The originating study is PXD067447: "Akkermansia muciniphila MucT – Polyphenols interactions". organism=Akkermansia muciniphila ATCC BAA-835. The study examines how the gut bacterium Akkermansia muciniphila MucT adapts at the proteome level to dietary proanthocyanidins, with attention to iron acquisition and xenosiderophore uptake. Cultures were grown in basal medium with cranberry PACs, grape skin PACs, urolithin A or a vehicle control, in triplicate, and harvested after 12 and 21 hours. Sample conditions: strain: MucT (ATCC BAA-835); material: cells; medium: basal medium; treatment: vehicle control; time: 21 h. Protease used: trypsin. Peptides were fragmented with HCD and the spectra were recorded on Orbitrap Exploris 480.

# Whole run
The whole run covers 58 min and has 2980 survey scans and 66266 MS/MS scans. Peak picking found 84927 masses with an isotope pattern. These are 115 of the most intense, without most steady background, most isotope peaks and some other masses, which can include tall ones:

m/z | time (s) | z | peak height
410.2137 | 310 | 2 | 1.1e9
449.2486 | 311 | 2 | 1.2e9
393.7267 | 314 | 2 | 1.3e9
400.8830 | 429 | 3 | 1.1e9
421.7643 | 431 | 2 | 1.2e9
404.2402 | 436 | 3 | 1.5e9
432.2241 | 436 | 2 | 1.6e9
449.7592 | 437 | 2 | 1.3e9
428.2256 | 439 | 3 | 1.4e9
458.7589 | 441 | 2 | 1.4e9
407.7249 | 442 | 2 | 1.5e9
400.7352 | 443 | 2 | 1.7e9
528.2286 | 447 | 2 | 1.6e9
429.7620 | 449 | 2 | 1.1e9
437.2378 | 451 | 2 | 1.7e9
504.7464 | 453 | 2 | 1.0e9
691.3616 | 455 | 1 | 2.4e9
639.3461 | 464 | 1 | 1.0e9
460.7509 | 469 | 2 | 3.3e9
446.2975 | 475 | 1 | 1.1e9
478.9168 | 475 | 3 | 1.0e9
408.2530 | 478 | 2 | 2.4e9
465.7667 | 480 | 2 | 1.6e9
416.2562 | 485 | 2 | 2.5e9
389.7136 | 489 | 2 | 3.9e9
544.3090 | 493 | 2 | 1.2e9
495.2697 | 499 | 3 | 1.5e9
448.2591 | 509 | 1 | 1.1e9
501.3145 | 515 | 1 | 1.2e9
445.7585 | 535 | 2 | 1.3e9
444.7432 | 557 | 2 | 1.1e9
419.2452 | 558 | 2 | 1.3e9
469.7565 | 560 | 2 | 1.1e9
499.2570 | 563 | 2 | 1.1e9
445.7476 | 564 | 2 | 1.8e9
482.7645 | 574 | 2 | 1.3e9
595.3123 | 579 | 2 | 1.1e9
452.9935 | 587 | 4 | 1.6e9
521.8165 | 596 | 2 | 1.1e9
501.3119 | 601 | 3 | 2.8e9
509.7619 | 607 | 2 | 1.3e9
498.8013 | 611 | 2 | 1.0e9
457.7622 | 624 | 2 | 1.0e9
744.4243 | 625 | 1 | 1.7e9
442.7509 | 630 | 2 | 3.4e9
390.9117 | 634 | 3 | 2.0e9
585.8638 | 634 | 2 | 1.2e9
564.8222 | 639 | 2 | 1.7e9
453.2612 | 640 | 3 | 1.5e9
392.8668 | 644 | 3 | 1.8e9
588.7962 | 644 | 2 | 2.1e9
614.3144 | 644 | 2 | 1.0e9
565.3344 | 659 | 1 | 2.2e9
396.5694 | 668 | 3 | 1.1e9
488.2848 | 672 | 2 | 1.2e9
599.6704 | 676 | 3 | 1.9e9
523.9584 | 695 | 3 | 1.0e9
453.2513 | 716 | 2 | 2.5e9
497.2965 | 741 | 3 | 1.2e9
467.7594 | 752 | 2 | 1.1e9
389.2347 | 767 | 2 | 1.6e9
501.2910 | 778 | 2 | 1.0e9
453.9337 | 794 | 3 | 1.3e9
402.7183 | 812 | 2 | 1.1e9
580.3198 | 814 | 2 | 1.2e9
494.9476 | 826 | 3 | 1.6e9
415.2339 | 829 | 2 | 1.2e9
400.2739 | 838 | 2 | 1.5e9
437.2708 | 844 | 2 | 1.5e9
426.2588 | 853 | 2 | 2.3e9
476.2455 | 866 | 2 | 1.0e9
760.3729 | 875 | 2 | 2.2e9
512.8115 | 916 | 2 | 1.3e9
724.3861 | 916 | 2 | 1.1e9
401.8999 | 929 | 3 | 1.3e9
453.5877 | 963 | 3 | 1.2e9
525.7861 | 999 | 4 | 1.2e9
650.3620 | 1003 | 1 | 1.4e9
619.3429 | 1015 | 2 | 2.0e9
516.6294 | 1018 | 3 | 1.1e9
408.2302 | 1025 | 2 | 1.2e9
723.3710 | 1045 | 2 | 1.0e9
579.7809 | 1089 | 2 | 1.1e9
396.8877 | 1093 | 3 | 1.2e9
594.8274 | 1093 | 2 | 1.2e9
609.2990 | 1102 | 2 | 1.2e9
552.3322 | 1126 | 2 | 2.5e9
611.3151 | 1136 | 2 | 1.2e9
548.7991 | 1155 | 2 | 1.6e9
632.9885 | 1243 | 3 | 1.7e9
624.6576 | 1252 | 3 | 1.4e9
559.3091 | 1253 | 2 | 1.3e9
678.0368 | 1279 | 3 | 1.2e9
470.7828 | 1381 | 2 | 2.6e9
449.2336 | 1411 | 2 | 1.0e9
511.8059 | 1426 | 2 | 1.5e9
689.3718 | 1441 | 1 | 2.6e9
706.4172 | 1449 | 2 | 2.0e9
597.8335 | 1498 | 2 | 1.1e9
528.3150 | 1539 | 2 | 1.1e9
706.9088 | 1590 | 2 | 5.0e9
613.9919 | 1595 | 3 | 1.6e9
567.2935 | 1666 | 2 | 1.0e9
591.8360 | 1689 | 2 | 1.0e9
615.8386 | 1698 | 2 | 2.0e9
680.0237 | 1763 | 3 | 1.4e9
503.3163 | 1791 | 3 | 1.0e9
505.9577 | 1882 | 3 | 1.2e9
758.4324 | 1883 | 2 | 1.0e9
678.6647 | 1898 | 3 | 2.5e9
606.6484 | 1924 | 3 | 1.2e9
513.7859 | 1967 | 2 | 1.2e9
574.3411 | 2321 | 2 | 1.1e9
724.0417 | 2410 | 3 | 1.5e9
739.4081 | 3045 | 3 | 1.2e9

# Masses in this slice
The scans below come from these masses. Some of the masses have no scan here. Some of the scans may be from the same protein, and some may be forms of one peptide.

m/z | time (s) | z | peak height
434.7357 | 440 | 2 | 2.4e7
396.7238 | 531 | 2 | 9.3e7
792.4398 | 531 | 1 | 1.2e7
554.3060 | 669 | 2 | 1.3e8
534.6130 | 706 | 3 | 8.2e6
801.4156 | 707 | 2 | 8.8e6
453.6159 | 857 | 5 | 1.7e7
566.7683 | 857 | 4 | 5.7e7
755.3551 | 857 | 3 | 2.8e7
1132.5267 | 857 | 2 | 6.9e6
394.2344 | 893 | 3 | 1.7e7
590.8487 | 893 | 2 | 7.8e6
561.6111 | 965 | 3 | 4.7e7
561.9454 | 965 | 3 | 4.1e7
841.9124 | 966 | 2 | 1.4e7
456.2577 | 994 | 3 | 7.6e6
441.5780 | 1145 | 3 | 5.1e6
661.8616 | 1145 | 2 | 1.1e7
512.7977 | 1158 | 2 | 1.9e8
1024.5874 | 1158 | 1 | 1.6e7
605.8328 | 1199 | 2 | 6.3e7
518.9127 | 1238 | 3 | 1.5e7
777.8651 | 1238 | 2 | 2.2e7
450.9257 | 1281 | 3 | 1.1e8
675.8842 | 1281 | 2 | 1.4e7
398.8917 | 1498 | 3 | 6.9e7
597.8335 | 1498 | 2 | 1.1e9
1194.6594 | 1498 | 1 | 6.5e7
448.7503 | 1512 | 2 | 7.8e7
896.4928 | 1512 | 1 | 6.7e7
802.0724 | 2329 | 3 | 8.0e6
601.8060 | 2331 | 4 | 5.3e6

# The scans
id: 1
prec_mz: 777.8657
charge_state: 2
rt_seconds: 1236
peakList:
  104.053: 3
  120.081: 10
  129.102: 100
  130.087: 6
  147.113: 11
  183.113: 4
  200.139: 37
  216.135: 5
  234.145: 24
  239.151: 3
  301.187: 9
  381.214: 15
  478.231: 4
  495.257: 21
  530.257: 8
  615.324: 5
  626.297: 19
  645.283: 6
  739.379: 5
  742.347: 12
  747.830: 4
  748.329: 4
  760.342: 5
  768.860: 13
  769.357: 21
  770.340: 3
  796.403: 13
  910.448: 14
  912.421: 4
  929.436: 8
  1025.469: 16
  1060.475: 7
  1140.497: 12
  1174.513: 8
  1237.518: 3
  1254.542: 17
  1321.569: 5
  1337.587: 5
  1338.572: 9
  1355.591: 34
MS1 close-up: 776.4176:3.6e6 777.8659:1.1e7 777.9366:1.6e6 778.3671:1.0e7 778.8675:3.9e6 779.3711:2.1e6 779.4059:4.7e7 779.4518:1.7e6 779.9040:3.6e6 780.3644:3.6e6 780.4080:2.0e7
What each peak is: 147.113 [y1]; 234.145 [y2]; 381.214 [y3]; 495.257 [y4]; 626.297 [y5]; 739.379 [y6]; 796.403 [y7]; 910.448 [y8]; 1025.469 [y9]; 1140.497 [y10]; 1254.542 [y11]; 1355.591 [y12]; 742.347 [y13++]; 200.139 [b2]; 301.187 [b3]; 530.257 [b5]; 645.283 [b6]; 929.436 [b9]; 1060.475 [b10]; 1174.513 [b11]; 129.102 [y1-H2O]; 130.087 [y1-NH3]; 216.135 [y2-H2O]; 478.231 [y4-NH3]; 1237.518 [y11-NH3]; 1337.587 [y12-H2O]; 1338.572 [y12-NH3]; 183.113 [b2-NH3]; 768.860 [prec-H2O++]; 769.357 [prec-NH3++]; 104.053 [imm. M]; 120.081 [imm. F]
Likeliest peptide: AKTNDDNGLMNFSK - secure, 99%
From: Cytochrome-c peroxidase (Amuc_1091, B2UR32)

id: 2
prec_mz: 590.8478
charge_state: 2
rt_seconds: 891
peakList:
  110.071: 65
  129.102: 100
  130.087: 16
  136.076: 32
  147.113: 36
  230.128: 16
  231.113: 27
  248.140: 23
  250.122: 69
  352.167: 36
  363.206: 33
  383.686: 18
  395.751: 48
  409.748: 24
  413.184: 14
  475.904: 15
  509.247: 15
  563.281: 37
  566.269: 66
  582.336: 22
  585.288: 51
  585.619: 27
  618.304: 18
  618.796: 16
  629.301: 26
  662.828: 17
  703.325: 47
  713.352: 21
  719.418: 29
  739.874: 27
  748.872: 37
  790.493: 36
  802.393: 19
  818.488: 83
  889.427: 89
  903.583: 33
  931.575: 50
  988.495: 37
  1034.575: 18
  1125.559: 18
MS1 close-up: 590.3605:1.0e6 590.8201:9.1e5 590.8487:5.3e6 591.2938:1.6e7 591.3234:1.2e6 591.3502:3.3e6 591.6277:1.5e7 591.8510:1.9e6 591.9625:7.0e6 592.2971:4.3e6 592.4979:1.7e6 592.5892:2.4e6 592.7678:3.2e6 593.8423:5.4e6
What each peak is: 147.113 [y1]; 250.122 [y2]; 363.206 [y3]; 719.418 [b6]; 818.488 [b7]; 409.748 [b7++]; 931.575 [b8]; 1034.575 [b9]; 129.102 [y1-H2O]; 130.087 [y1-NH3]; 790.493 [a7]; 903.583 [a8]; 582.336 [prec-NH3++]; 136.076 [imm. Y]
Likeliest peptide: RKGTLYVICK - probable, 90%
From: Large ribosomal subunit protein bL36 (rpmJ, B2ULH4)
Probable co-eluting peptide: QFATAQHVSVHGYNGR (3+, m/z 591.29): 509.247 [y4]; 566.269 [y5]; 703.325 [y6]; 802.393 [y7]; 889.427 [y8]; 988.495 [y9]; 1125.559 [y10]

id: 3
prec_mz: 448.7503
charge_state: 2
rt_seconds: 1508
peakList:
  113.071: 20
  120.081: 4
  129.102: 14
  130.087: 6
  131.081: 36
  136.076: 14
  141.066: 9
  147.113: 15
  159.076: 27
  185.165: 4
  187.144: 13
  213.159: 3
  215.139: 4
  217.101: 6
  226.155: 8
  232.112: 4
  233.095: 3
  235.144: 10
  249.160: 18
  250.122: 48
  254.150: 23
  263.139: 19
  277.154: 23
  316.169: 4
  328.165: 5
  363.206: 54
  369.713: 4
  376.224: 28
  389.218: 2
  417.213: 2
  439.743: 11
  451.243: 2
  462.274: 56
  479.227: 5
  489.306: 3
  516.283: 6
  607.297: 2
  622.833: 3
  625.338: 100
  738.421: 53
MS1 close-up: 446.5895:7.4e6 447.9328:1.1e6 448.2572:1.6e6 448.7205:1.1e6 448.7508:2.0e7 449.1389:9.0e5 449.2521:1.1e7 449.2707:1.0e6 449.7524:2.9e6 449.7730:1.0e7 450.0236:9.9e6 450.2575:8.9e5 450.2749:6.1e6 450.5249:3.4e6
Compared with scan 2, the neutral mass is about 284.20 Da lighter. Recurring here: scan 2's y1, y2 and y3.
What each peak is: 147.113 [y1]; 250.122 [y2]; 363.206 [y3]; 462.274 [y4]; 625.338 [y5]; 738.421 [y6]; 369.713 [y6++]; 159.076 [b2]; 129.102 [y1-H2O]; 130.087 [y1-NH3]; 232.112 [y2-H2O]; 233.095 [y2-NH3]; 141.066 [b2-H2O]; 254.150 [b3-H2O]; 417.213 [b4-H2O]; 516.283 [b5-H2O]; 131.081 [a2]; 439.743 [prec-H2O++]; 185.165 [int VI-CO]; 187.144 [int TL-CO]; 213.159 [int VI]; 215.139 [int TL]; 217.101 [int IC]; 235.144 [int YV-CO]; 249.160 [int LY-CO]; 263.139 [int YV]; 277.154 [int LY]; 316.169 [int VIC]; 376.224 [int LYV]; 489.306 [int LYVI]; 136.076 [imm. Y]
Likeliest peptide: GTLYVICK - secure, 99%
From: Large ribosomal subunit protein bL36 (rpmJ, B2ULH4)

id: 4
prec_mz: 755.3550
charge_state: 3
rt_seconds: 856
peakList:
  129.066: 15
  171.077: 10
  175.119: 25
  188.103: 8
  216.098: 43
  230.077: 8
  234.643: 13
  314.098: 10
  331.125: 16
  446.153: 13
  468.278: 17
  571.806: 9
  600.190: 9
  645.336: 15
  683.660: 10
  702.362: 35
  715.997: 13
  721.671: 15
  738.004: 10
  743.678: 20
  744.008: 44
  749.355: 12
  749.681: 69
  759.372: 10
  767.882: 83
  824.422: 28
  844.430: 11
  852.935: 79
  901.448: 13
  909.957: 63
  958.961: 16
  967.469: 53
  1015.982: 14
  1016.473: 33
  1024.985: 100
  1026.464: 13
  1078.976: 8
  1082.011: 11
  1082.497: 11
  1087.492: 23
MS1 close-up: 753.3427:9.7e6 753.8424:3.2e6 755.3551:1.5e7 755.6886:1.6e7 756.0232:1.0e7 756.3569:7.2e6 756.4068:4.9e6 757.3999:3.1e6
What each peak is: 175.119 [y1]; 468.278 [y3]; 234.643 [y3++]; 571.806 [y9++]; 645.336 [y10++]; 702.362 [y11++]; 767.882 [y12++]; 824.422 [y13++]; 852.935 [y14++]; 909.957 [y15++]; 967.469 [y16++]; 1024.985 [y17++]; 683.660 [y17+++]; 1082.011 [y18++]; 721.671 [y18+++]; 216.098 [b2]; 331.125 [b3]; 446.153 [b4]; 759.372 [y12-NH3++]; 901.448 [y15-NH3++]; 958.961 [y16-NH3++]; 1015.982 [y17-H2O++]; 1016.473 [y17-NH3++]; 314.098 [b3-NH3]; 600.190 [b6-NH3]; 188.103 [a2]; 749.355 [prec-H2O+++]; 749.681 [prec-NH3+++]; 230.077 [int ND]
Likeliest peptide: TNDDNGLMNFSKKESDRHR - secure, 99%
From: Cytochrome-c peroxidase (Amuc_1091, B2UR32)

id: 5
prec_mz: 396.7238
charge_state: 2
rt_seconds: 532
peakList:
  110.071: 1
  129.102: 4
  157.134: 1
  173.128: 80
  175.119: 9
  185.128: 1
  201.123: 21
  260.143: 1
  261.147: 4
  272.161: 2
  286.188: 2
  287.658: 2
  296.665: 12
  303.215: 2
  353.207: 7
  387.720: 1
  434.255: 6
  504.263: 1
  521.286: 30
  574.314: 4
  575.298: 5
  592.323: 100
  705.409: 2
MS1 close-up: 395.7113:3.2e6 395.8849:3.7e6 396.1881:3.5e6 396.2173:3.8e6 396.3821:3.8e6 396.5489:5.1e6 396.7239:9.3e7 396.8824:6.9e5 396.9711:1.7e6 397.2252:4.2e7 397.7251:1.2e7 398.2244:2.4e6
What each peak is: 175.119 [y1]; 303.215 [y2]; 434.255 [y3]; 521.286 [y4]; 261.147 [y4++]; 592.323 [y5]; 296.665 [y5++]; 705.409 [y6]; 353.207 [y6++]; 201.123 [b2]; 272.161 [b3]; 286.188 [y2-NH3]; 504.263 [y4-NH3]; 574.314 [y5-H2O]; 575.298 [y5-NH3]; 287.658 [y5-H2O++]; 173.128 [a2]; 387.720 [prec-H2O++]; 157.134 [int LA-CO]; 185.128 [int LA]; 260.143 [int MK]
Likeliest peptide: SLASMKR - secure, 99%
From: Large ribosomal subunit protein bL36 (rpmJ, B2ULH4)

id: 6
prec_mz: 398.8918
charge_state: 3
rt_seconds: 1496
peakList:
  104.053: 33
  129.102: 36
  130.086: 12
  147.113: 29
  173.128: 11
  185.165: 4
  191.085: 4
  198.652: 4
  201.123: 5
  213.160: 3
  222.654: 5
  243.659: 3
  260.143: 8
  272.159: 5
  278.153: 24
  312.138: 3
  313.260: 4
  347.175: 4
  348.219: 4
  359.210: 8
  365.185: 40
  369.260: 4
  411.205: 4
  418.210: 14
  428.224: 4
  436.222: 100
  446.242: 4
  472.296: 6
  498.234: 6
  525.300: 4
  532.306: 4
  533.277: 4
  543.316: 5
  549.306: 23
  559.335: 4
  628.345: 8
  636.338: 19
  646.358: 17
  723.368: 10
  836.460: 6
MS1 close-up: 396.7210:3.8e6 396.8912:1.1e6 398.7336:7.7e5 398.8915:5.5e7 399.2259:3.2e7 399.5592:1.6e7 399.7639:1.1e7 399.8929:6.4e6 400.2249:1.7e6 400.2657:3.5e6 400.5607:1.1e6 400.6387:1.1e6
What each peak is: 147.113 [y1]; 278.153 [y2]; 365.185 [y3]; 436.222 [y4]; 549.306 [y5]; 636.338 [y6]; 723.368 [y7]; 836.460 [y8]; 260.143 [b2]; 359.210 [b3]; 472.296 [b4]; 646.358 [b6]; 129.102 [y1-H2O]; 130.086 [y1-NH3]; 347.175 [y3-H2O]; 418.210 [y4-H2O]; 628.345 [b6-H2O]; 173.128 [int LS-CO]; 185.165 [int VL-CO]; 201.123 [int LS]; 213.160 [int VL]; 272.159 [int SLA]; 104.053 [imm. M]
Likeliest peptide: MKVLSSLASMK - secure, 99%
From: Large ribosomal subunit protein bL36 (rpmJ, B2ULH4)

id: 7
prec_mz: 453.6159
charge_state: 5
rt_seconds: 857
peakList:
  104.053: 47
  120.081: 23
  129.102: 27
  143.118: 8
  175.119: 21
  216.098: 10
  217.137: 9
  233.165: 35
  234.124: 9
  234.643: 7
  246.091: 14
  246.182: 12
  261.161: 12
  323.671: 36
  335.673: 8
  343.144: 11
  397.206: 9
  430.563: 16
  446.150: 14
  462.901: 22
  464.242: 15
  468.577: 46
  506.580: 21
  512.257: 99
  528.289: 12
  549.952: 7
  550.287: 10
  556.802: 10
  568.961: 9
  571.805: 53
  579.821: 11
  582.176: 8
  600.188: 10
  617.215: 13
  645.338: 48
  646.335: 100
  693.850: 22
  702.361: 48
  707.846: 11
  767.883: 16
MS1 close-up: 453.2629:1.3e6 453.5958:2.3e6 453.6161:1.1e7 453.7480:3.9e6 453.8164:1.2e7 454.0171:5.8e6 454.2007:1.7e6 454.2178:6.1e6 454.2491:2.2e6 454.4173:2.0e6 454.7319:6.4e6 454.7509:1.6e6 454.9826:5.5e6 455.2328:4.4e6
The same neutral mass as scan 4, in a different charge state and at about the same time. The peaks in common include scan 4's b2, b4, y1, y3++, y9++, y10++, y11++ and y12++.
What each peak is: 175.119 [y1]; 234.643 [y3++]; 335.673 [y5++]; 464.242 [y7++]; 528.289 [y8++]; 571.805 [y9++]; 645.338 [y10++]; 430.563 [y10+++]; 702.361 [y11++]; 468.577 [y11+++]; 767.883 [y12++]; 512.257 [y12+++]; 549.952 [y13+++]; 568.961 [y14+++]; 216.098 [b2]; 446.150 [b4]; 617.215 [b6]; 693.850 [y11-NH3++]; 600.188 [b6-NH3]; 246.091 [int MN]; 104.053 [imm. M]; 120.081 [imm. F]; 550.287 [y13+++ iso1]
Likeliest peptide: TNDDNGLMNFSKKESDRHR - secure, 99%
From: Cytochrome-c peroxidase (Amuc_1091, B2UR32)

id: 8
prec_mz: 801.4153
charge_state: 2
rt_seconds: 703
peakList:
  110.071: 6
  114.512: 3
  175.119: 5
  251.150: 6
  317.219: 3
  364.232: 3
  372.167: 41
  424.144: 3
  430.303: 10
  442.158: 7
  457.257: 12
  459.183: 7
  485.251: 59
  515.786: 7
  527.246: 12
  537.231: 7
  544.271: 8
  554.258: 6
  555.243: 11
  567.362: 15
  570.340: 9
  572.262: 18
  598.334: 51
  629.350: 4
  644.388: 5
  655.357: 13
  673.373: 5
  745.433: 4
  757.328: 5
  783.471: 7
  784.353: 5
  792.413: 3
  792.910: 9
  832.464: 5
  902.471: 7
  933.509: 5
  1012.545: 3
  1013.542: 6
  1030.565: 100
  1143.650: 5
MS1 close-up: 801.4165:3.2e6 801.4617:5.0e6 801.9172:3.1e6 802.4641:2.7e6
What each peak is: 644.388 [y6]; 745.433 [y7]; 832.464 [y8]; 933.509 [y9]; 1030.565 [y10]; 515.786 [y10++]; 1143.650 [y11]; 629.350 [y12++]; 459.183 [b5]; 572.262 [b6]; 570.340 [y5-NH3]; 1013.542 [y10-NH3]; 442.158 [b5-NH3]; 554.258 [b6-H2O]; 555.243 [b6-NH3]; 544.271 [a6]; 792.413 [prec-H2O++]; 792.910 [prec-NH3++]
Likeliest peptide: AGTDNLPTSTGVRGQK - probable, 90%
From: Cytochrome-c peroxidase (Amuc_1091, B2UR32)

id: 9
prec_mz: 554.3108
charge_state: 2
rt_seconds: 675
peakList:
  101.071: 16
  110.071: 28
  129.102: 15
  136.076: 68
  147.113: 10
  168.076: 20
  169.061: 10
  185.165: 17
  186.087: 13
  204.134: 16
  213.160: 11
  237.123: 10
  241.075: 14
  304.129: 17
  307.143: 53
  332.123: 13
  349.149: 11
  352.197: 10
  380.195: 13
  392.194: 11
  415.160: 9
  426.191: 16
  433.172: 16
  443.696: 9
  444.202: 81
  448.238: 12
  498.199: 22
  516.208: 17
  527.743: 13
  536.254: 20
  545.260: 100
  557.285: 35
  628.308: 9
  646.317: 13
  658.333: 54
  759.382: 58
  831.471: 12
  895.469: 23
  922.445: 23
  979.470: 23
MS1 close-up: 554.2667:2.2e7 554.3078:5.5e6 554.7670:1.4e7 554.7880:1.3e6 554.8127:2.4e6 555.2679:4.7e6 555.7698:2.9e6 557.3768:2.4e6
What each peak is: 895.469 [y8]; 448.238 [y8++]; 213.160 [b2]; 352.197 [y6-H2O++]; 831.471 [y8-CH4SO]; 185.165 [a2]
Likeliest peptide: VLSSLASM[Oxidation]KR - uncertain, 60%; or something unlisted - uncertain, 40%
From: Large ribosomal subunit protein bL36 (rpmJ, B2ULH4), if the peptide is right
Probable co-eluting peptide: QGYTTIHCGK (2+, m/z 554.27): 147.113 [y1]; 186.087 [b2]; 204.134 [y2]; 307.143 [y3]; 349.149 [b3]; 444.202 [y4]; 557.285 [y5]; 658.333 [y6]; 759.382 [y7]; 922.445 [y8]; 979.470 [y9]

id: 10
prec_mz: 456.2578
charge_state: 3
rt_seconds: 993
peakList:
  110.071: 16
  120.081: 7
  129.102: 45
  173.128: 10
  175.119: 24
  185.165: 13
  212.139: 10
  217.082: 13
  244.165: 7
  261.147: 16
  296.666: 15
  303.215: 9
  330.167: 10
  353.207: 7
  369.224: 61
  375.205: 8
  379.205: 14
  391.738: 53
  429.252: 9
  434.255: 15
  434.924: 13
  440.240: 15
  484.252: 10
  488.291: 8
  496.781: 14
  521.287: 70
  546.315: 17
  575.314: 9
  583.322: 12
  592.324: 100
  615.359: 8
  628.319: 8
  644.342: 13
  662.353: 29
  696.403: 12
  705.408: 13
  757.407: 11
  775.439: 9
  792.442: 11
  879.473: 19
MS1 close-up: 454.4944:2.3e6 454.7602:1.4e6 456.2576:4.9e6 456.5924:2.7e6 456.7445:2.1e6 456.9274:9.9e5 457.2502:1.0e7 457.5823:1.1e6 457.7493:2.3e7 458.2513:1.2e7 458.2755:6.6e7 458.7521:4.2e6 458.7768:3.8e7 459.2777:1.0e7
Against scan 5, this peptide measures about 574.32 Da heavier. The peaks in common include that scan's y2, y3, y4, y4++, y5, y5++, y6 and y6++. Moved by the same mass: that scan's b2 to 775.439 (b7 here).
What each peak is: 175.119 [y1]; 303.215 [y2]; 434.255 [y3]; 521.287 [y4]; 261.147 [y4++]; 592.324 [y5]; 296.666 [y5++]; 705.408 [y6]; 353.207 [y6++]; 792.442 [y7]; 879.473 [y8]; 440.240 [y8++]; 496.781 [y9++]; 546.315 [y10++]; 375.205 [b3]; 488.291 [b4]; 662.353 [b6]; 775.439 [b7]; 212.139 [b2-CH4SO]; 644.342 [b6-H2O]; 434.924 [prec-CH4SO+++]
Likeliest peptide: M[Oxidation]KVLSSLASMKR - secure, 99%
From: Large ribosomal subunit protein bL36 (rpmJ, B2ULH4)

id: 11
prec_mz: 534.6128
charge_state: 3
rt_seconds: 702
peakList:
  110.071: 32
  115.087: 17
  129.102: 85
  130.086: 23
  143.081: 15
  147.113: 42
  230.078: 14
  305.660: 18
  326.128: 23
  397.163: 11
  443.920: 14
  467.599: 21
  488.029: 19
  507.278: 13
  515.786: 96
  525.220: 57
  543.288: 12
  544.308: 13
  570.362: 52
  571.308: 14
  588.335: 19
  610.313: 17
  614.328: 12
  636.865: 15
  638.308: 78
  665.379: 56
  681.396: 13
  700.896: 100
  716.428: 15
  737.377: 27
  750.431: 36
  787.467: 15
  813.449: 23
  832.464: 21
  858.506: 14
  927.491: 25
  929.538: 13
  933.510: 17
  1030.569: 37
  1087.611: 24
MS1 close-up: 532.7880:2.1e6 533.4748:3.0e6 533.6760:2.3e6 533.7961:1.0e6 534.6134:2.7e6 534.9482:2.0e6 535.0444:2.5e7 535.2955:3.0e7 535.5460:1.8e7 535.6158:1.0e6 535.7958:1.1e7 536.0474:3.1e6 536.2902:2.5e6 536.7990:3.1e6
The same neutral mass as scan 8, at another charge and at about the same time. Recurring here: that scan's y8, y9, y10 and y10++.
What each peak is: 147.113 [y1]; 832.464 [y8]; 933.510 [y9]; 1030.569 [y10]; 515.786 [y10++]; 129.102 [y1-H2O]; 130.086 [y1-NH3]
Likeliest peptide: AGTDNLPTSTGVRGQK - probable, 90%
From: Cytochrome-c peroxidase (Amuc_1091, B2UR32)
Probable co-eluting peptide: MGHAGAIVAGGKGTAAAKQEALK (4+, m/z 535.04): 326.128 [b3]; 397.163 [b4]; 525.220 [b6]; 588.335 [y5]; 638.308 [b7]; 716.428 [y6]; 737.377 [b8]; 787.467 [y7]; 858.506 [y8]; 929.538 [y9]; 1087.611 [y11]

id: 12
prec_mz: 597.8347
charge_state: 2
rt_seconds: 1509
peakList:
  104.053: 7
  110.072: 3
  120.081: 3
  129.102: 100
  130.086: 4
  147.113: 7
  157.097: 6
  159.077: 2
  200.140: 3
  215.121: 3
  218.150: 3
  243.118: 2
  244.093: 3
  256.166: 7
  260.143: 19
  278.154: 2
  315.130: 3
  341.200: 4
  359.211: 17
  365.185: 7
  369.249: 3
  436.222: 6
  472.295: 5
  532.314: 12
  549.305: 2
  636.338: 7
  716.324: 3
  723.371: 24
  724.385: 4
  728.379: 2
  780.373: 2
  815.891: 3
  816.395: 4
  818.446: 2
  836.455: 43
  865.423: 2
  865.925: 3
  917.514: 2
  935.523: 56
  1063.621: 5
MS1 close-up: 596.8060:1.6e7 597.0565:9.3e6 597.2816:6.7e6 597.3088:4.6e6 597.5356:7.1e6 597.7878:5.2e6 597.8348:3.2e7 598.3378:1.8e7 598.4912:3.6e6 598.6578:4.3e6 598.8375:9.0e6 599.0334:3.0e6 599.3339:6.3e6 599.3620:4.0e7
Same neutral mass as scan 6, in a different charge state and at about the same time. Recurring here: scan 6's y1, y2, y3, y4, y5, y6, y7 and y8.
What each peak is: 147.113 [y1]; 278.154 [y2]; 365.185 [y3]; 436.222 [y4]; 549.305 [y5]; 636.338 [y6]; 723.371 [y7]; 836.455 [y8]; 935.523 [y9]; 1063.621 [y10]; 532.314 [y10++]; 260.143 [b2]; 359.211 [b3]; 472.295 [b4]; 917.514 [b9]; 129.102 [y1-H2O]; 130.086 [y1-NH3]; 818.446 [y8-H2O]; 243.118 [b2-NH3]; 341.200 [b3-H2O]; 159.077 [int AS]; 104.053 [imm. M]
Likeliest peptide: MKVLSSLASMK - secure, 99%
From: Large ribosomal subunit protein bL36 (rpmJ, B2ULH4)

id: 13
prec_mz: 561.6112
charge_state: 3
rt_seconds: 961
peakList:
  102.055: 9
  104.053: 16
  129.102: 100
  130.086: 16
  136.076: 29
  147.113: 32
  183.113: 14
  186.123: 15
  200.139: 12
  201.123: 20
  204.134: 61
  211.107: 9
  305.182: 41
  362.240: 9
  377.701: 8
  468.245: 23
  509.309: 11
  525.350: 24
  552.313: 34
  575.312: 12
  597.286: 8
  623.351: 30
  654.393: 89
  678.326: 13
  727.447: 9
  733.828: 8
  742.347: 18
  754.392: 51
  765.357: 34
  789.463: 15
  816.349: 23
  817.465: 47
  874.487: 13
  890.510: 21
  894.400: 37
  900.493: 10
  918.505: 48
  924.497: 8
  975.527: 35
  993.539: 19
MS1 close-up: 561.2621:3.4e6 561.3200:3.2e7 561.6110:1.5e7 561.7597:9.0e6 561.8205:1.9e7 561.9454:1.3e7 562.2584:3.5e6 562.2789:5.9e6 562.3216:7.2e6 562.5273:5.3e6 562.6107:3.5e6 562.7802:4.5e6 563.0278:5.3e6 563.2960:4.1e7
Relative to scan 1, the neutral mass is about 128.09 Da heavier. Recurring here: scan 1's b2 and y1. Moved by the same mass: scan 1's y2 to 362.240 (y3 here), y3 to 509.309 (y4 here), y4 to 623.351 (y5 here), y5 to 754.392 (y6 here), y7 to 924.497 (y8 here).
What each peak is: 147.113 [y1]; 362.240 [y3]; 509.309 [y4]; 623.351 [y5]; 754.392 [y6]; 377.701 [y6++]; 924.497 [y8]; 742.347 [y13++]; 200.139 [b2]; 816.349 [b8]; 129.102 [y1-H2O]; 130.086 [y1-NH3]; 733.828 [y13-NH3++]; 183.113 [b2-NH3]; 104.053 [imm. M]
Likeliest peptide: AKTNDDNGLMNFSKK - secure, 99%
From: Cytochrome-c peroxidase (Amuc_1091, B2UR32)
Probable co-eluting peptide: RLAAIEYTGK (2+, m/z 561.32): 204.134 [y2]; 305.182 [y3]; 468.245 [y4]; 525.350 [b5]; 597.286 [y5]; 654.393 [b6]; 918.505 [b8]; 975.527 [b9]

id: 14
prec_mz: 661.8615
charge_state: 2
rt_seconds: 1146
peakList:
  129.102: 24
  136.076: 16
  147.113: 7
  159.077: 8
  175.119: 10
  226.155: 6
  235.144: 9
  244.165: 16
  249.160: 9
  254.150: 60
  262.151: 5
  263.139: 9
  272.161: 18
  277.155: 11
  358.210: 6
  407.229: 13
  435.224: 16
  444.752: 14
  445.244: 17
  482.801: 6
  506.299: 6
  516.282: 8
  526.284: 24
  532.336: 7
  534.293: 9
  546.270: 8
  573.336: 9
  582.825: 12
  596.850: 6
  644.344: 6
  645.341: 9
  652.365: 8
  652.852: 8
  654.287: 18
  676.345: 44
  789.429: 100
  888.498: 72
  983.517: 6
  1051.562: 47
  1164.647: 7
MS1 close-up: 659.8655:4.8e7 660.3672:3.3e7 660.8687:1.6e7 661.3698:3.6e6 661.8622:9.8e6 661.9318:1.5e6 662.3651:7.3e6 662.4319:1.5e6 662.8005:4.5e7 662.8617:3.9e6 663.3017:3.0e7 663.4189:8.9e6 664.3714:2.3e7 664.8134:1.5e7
Relative to scan 3, this peptide measures about 426.22 Da heavier. The peaks in common include that scan's b2 and y1. Moved by the same mass: that scan's y2 to 676.345 (y6 here), y3 to 789.429 (y7 here), y4 to 888.498 (y8 here), y5 to 1051.562 (y9 here), y6 to 1164.647 (y10 here).
What each peak is: 147.113 [y1]; 244.165 [y2]; 358.210 [y3]; 445.244 [y4]; 573.336 [y5]; 676.345 [y6]; 789.429 [y7]; 888.498 [y8]; 444.752 [y8++]; 1051.562 [y9]; 526.284 [y9++]; 1164.647 [y10]; 582.825 [y10++]; 159.077 [b2]; 272.161 [b3]; 435.224 [b4]; 534.293 [b5]; 129.102 [y1-H2O]; 226.155 [y2-H2O]; 254.150 [b3-H2O]; 516.282 [b5-H2O]; 407.229 [a4]; 506.299 [a5]; 652.852 [prec-H2O++]; 235.144 [int YV-CO]; 249.160 [int LY-CO]; 263.139 [int YV]; 277.155 [int LY]; 136.076 [imm. Y]
Likeliest peptide: GTLYVICKSNPK - secure, 99%
From: Large ribosomal subunit protein bL36 (rpmJ, B2ULH4)

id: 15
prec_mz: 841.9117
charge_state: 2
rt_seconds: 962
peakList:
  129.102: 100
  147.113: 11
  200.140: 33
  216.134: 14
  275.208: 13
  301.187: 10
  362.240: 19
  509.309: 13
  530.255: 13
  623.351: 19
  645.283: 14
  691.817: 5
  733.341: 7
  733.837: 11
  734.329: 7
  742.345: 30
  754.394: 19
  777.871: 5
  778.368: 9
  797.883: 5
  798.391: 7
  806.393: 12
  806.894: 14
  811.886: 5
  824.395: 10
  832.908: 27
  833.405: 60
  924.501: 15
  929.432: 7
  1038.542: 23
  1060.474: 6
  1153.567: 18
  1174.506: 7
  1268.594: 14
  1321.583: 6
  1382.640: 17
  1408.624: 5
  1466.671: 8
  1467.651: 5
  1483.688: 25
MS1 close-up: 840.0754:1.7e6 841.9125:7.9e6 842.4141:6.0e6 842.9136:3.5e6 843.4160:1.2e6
Same neutral mass as scan 13, in a different charge state and at about the same time. Recurring here: scan 13's b2, y1, y3, y4, y5, y6, y8 and y13++.
What each peak is: 147.113 [y1]; 275.208 [y2]; 362.240 [y3]; 509.309 [y4]; 623.351 [y5]; 754.394 [y6]; 924.501 [y8]; 1038.542 [y9]; 1153.567 [y10]; 1268.594 [y11]; 1382.640 [y12]; 691.817 [y12++]; 1483.688 [y13]; 742.345 [y13++]; 806.393 [y14++]; 200.140 [b2]; 301.187 [b3]; 530.255 [b5]; 645.283 [b6]; 929.432 [b9]; 1060.474 [b10]; 1174.506 [b11]; 1321.583 [b12]; 1408.624 [b13]; 129.102 [y1-H2O]; 1466.671 [y13-NH3]; 733.341 [y13-H2O++]; 733.837 [y13-NH3++]; 797.883 [y14-NH3++]; 832.908 [prec-H2O++]; 833.405 [prec-NH3++]; 216.134 [int SK]; 798.391 [y14-NH3++ iso1]; 806.894 [y14++ iso1]
Likeliest peptide: AKTNDDNGLMNFSKK - secure, 99%
From: Cytochrome-c peroxidase (Amuc_1091, B2UR32)

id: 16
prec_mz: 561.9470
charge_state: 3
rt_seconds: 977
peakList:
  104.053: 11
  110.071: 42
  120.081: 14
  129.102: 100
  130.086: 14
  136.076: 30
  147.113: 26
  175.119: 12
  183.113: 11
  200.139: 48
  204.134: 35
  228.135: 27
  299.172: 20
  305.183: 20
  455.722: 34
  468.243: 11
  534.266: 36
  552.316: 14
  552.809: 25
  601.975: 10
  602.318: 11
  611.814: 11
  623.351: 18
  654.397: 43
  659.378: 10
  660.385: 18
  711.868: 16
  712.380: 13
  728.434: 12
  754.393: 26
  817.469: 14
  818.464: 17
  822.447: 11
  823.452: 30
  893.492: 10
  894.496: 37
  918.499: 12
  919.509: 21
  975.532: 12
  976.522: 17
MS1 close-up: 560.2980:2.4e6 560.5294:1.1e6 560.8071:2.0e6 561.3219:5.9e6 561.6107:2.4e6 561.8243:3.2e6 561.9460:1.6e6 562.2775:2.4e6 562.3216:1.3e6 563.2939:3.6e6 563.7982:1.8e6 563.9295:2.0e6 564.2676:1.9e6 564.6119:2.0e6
What each peak is: 147.113 [y1]; 623.351 [y5]; 754.393 [y6]; 200.139 [b2]; 129.102 [y1-H2O]; 130.086 [y1-NH3]; 183.113 [b2-NH3]; 104.053 [imm. M]; 120.081 [imm. F]
Likeliest peptide: AKTNDDNGLMNFSKK with an M+1 precursor - probable, 90%
From: Cytochrome-c peroxidase (Amuc_1091, B2UR32)

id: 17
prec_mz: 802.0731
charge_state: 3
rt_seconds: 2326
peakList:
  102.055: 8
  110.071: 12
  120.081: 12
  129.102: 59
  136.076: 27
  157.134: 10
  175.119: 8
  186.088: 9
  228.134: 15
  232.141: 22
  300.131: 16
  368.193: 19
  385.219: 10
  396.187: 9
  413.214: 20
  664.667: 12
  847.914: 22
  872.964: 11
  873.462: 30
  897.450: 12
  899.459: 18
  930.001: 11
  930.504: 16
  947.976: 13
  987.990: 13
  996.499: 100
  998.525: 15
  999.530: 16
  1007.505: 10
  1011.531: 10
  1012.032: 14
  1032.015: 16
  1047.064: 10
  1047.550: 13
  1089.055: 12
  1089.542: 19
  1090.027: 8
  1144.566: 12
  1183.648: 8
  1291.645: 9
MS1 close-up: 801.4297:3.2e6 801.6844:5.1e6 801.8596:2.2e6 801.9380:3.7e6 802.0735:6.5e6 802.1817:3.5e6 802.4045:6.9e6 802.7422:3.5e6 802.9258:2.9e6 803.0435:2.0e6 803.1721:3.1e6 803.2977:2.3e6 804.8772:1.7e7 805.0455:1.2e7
What each peak is: 175.119 [y1]; 232.141 [y2]; 1007.505 [y8]; 1144.566 [y9]; 1291.645 [y10]; 847.914 [y14++]; 897.450 [y15++]; 947.976 [y16++]; 996.499 [y17++]; 1032.015 [y18++]; 228.134 [b3]; 413.214 [b5]; 987.990 [y17-NH3++]; 396.187 [b5-NH3]; 385.219 [a5]; 186.088 [int NA]; 110.071 [imm. H]; 120.081 [imm. F]
Likeliest peptide: GGINAPTVFNAAFHAKQFWDGR - secure, 99%
From: Cytochrome-c peroxidase (Amuc_1091, B2UR32)

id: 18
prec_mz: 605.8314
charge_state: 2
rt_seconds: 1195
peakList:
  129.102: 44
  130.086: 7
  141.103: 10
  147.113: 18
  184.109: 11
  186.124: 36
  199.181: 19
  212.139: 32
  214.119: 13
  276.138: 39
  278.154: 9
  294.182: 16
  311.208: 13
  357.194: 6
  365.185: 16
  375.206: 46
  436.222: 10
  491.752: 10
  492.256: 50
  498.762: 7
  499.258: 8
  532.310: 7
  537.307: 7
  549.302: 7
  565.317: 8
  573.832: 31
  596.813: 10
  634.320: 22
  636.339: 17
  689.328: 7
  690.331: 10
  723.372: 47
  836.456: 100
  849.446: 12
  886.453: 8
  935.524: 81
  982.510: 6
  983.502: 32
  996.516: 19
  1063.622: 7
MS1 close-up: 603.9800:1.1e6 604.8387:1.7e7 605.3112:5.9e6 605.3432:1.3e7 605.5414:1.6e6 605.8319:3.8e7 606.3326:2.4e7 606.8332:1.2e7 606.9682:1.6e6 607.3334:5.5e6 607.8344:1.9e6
Relative to scan 12, the neutral mass is about 15.99 Da heavier. Shared peaks include scan 12's y4, y5, y6, y7, y8, y9, y10 and y10++. Shifted by that mass: that scan's b2 to 276.138, b3 to 375.206.
What each peak is: 147.113 [y1]; 278.154 [y2]; 365.185 [y3]; 436.222 [y4]; 549.302 [y5]; 636.339 [y6]; 723.372 [y7]; 836.456 [y8]; 935.524 [y9]; 1063.622 [y10]; 532.310 [y10++]; 276.138 [b2]; 375.206 [b3]; 129.102 [y1-H2O]; 130.086 [y1-NH3]; 212.139 [b2-CH4SO]; 311.208 [b3-CH4SO]; 357.194 [b3-H2O]; 573.832 [prec-CH4SO++]
Likeliest peptide: M[Oxidation]KVLSSLASMK - secure, 99%
From: Large ribosomal subunit protein bL36 (rpmJ, B2ULH4)

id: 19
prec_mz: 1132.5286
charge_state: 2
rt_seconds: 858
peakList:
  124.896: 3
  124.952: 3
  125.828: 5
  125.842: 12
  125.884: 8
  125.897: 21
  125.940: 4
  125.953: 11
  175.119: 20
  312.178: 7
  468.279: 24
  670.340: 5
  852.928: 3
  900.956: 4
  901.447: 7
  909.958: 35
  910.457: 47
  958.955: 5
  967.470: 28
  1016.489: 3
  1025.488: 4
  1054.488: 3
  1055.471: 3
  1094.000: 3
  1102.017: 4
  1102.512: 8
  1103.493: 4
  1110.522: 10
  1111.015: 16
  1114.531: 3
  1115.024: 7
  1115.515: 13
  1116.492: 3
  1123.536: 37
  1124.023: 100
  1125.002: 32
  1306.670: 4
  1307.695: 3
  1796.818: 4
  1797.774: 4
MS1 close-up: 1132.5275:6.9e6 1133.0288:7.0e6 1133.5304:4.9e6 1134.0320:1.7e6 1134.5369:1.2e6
Same neutral mass as scan 4, in a different charge state and at about the same time. The peaks in common include scan 4's y1, y3, y14++, y15++ and y16++.
What each peak is: 175.119 [y1]; 312.178 [y2]; 468.279 [y3]; 670.340 [y5]; 852.928 [y14++]; 909.958 [y15++]; 967.470 [y16++]; 910.457 [y7-NH3]; 900.956 [y15-H2O++]; 901.447 [y15-NH3++]; 958.955 [y16-NH3++]; 1124.023 [prec-NH3++]
Likeliest peptide: TNDDNGLMNFSKKESDRHR - probable, 90%
From: Cytochrome-c peroxidase (Amuc_1091, B2UR32)

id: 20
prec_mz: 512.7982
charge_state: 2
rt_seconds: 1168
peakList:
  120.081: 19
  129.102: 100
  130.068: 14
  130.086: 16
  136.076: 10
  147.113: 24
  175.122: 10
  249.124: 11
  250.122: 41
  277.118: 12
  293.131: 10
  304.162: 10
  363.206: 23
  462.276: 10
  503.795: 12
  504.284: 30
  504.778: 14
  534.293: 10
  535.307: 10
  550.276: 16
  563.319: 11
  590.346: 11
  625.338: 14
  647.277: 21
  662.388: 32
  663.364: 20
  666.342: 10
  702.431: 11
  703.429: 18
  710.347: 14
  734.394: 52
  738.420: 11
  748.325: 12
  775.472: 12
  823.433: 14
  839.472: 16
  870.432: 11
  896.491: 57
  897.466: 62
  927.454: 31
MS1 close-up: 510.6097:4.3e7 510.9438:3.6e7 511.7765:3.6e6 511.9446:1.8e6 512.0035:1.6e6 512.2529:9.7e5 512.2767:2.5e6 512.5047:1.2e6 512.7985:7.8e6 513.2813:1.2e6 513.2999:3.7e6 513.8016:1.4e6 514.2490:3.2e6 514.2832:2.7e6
Relative to scan 3, this peptide measures about 128.10 Da heavier. The peaks in common include that scan's y1, y2, y3, y4, y5 and y6.
What each peak is: 147.113 [y1]; 250.122 [y2]; 363.206 [y3]; 462.276 [y4]; 625.338 [y5]; 738.420 [y6]; 839.472 [y7]; 896.491 [y8]; 563.319 [b5]; 662.388 [b6]; 775.472 [b7]; 129.102 [y1-H2O]; 130.086 [y1-NH3]; 503.795 [prec-H2O++]; 504.284 [prec-NH3++]; 136.076 [imm. Y]
Likeliest peptide: KGTLYVICK - secure, 99%
From: Large ribosomal subunit protein bL36 (rpmJ, B2ULH4)

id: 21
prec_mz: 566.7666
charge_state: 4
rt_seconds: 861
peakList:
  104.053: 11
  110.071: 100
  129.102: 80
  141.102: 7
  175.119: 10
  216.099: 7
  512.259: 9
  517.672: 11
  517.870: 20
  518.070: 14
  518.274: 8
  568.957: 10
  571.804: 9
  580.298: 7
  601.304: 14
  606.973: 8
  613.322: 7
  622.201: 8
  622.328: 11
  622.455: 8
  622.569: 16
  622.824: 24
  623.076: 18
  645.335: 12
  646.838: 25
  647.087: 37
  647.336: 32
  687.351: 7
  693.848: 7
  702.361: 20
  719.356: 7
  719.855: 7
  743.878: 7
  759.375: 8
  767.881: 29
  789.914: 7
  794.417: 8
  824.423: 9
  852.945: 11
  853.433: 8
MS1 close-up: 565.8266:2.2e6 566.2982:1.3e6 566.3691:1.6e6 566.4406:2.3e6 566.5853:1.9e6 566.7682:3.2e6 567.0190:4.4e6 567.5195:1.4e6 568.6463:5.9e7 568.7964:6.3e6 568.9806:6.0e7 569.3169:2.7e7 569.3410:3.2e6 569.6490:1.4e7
Same neutral mass as scan 7, in a different charge state and at about the same time. Recurring here: scan 7's b2, y1, y9++, y10++, y11++, y12++, y12+++ and y14+++.
What each peak is: 175.119 [y1]; 571.804 [y9++]; 645.335 [y10++]; 702.361 [y11++]; 767.881 [y12++]; 512.259 [y12+++]; 824.423 [y13++]; 852.945 [y14++]; 568.957 [y14+++]; 606.973 [y15+++]; 216.099 [b2]; 693.848 [y11-NH3++]; 759.375 [y12-NH3++]; 104.053 [imm. M]; 110.071 [imm. H]
Likeliest peptide: TNDDNGLMNFSKKESDRHR - secure, 99%
From: Cytochrome-c peroxidase (Amuc_1091, B2UR32)

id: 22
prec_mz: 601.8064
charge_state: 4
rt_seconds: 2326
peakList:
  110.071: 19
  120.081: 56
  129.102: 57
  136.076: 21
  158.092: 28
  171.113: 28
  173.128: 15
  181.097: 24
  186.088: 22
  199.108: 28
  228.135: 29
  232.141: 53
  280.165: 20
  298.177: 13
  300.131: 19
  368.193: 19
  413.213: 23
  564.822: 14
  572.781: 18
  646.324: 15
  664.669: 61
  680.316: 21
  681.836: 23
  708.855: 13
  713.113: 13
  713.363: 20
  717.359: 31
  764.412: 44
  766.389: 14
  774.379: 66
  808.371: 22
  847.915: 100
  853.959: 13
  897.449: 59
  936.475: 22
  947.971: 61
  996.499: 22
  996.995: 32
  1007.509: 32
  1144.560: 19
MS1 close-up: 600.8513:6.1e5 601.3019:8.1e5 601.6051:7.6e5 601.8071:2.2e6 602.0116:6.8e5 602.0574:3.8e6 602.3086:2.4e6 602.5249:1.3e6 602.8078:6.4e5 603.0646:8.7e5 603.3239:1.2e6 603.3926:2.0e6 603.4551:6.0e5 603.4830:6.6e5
The same neutral mass as scan 17, at another charge and at about the same time. The peaks in common include scan 17's b5, y2, y8, y9, y14++, y15++, y16++ and y17++.
What each peak is: 232.141 [y2]; 680.316 [y5]; 808.371 [y6]; 936.475 [y7]; 1007.509 [y8]; 1144.560 [y9]; 572.781 [y9++]; 646.324 [y10++]; 681.836 [y11++]; 717.359 [y12++]; 774.379 [y13++]; 847.915 [y14++]; 897.449 [y15++]; 947.971 [y16++]; 996.499 [y17++]; 664.669 [y17+++]; 228.135 [b3]; 413.213 [b5]; 158.092 [y1-NH3]; 171.113 [int GI]; 181.097 [int PT-H2O]; 186.088 [int NA]; 199.108 [int PT]; 280.165 [int PTV-H2O]; 298.177 [int PTV]; 110.071 [imm. H]; 120.081 [imm. F]; 996.995 [y17++ iso1]
Likeliest peptide: GGINAPTVFNAAFHAKQFWDGR - secure, 99%
From: Cytochrome-c peroxidase (Amuc_1091, B2UR32)

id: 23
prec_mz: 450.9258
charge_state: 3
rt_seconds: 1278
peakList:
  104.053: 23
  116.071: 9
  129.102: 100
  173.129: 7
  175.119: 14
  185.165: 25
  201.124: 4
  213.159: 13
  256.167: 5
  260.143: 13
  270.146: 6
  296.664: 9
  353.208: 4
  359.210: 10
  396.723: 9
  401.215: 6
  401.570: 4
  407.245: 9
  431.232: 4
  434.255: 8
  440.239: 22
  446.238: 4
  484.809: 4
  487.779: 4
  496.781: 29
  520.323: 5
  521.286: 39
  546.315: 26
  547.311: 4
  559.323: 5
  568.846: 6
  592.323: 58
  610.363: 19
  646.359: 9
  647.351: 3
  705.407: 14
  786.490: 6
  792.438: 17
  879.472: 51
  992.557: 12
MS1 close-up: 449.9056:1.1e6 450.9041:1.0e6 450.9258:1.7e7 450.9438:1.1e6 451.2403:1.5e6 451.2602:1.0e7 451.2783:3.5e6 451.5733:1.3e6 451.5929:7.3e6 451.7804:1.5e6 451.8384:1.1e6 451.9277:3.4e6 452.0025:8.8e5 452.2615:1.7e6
Relative to scan 10, this peptide measures about 16.00 Da lighter. Shared peaks include scan 10's y5++, y6, y6++, y7, y8, y8++, y9++ and y10++. Shifted by that mass: scan 10's b3 to 359.210, b6 to 646.359.
What each peak is: 175.119 [y1]; 434.255 [y3]; 521.286 [y4]; 592.323 [y5]; 296.664 [y5++]; 705.407 [y6]; 353.208 [y6++]; 792.438 [y7]; 396.723 [y7++]; 879.472 [y8]; 440.239 [y8++]; 992.557 [y9]; 496.781 [y9++]; 546.315 [y10++]; 610.363 [y11++]; 407.245 [y11+++]; 260.143 [b2]; 359.210 [b3]; 559.323 [b5]; 646.359 [b6]; 431.232 [y8-H2O++]; 487.779 [y9-H2O++]; 173.129 [int LS-CO]; 185.165 [int VL-CO]; 201.124 [int LS]; 213.159 [int VL]; 104.053 [imm. M]
Likeliest peptide: MKVLSSLASMKR - secure, 99%
From: Large ribosomal subunit protein bL36 (rpmJ, B2ULH4)

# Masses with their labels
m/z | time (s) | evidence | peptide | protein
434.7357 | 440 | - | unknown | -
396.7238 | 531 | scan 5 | SLASMKR | rpmJ
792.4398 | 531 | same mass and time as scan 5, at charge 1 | SLASMKR | rpmJ
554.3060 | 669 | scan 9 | VLSSLASM[Oxidation]KR (uncertain) | rpmJ, if the peptide is right
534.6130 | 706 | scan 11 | AGTDNLPTSTGVRGQK | Cytochrome-c peroxidase (B2UR32)
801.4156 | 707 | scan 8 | AGTDNLPTSTGVRGQK | Cytochrome-c peroxidase (B2UR32)
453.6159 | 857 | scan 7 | TNDDNGLMNFSKKESDRHR | Cytochrome-c peroxidase (B2UR32)
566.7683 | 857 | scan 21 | TNDDNGLMNFSKKESDRHR | Cytochrome-c peroxidase (B2UR32)
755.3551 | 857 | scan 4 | TNDDNGLMNFSKKESDRHR | Cytochrome-c peroxidase (B2UR32)
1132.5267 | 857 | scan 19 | TNDDNGLMNFSKKESDRHR | Cytochrome-c peroxidase (B2UR32)
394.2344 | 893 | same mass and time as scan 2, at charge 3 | RKGTLYVICK | rpmJ
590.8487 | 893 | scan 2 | RKGTLYVICK | rpmJ
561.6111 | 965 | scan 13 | AKTNDDNGLMNFSKK | Cytochrome-c peroxidase (B2UR32)
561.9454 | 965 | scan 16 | AKTNDDNGLMNFSKK with an M+1 precursor | Cytochrome-c peroxidase (B2UR32)
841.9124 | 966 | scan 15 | AKTNDDNGLMNFSKK | Cytochrome-c peroxidase (B2UR32)
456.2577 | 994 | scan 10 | M[Oxidation]KVLSSLASMKR | rpmJ
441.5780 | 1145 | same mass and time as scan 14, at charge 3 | GTLYVICKSNPK | rpmJ
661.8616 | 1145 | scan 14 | GTLYVICKSNPK | rpmJ
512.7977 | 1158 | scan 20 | KGTLYVICK | rpmJ
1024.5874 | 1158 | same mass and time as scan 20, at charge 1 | KGTLYVICK | rpmJ
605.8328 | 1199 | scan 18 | M[Oxidation]KVLSSLASMK | rpmJ
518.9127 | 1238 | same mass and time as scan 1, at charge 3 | AKTNDDNGLMNFSK | Cytochrome-c peroxidase (B2UR32)
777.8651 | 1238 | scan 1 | AKTNDDNGLMNFSK | Cytochrome-c peroxidase (B2UR32)
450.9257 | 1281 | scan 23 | MKVLSSLASMKR | rpmJ
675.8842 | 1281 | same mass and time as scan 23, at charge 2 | MKVLSSLASMKR | rpmJ
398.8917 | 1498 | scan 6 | MKVLSSLASMK | rpmJ
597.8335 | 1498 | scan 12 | MKVLSSLASMK | rpmJ
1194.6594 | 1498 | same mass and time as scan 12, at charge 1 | MKVLSSLASMK | rpmJ
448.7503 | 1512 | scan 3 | GTLYVICK | rpmJ
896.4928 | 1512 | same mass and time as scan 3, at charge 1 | GTLYVICK | rpmJ
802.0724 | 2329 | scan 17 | GGINAPTVFNAAFHAKQFWDGR | Cytochrome-c peroxidase (B2UR32)
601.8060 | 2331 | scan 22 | GGINAPTVFNAAFHAKQFWDGR | Cytochrome-c peroxidase (B2UR32)

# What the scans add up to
- Scans 1, 4, 7, 8, 11, 13, 15, 16, 17, 19, 21 and 22: 5 peptides of Cytochrome-c peroxidase (Amuc_1091, B2UR32). These scans cover residues 200-237 and 366-386 of its 459 residues.
- Scans 2, 3, 5, 6, 10, 12, 14, 18, 20 and 23: 7 peptides of Large ribosomal subunit protein bL36 (rpmJ, B2ULH4). These scans cover residues 91-102 and 112-125 of its 144 residues. Scan 9 may belong here too.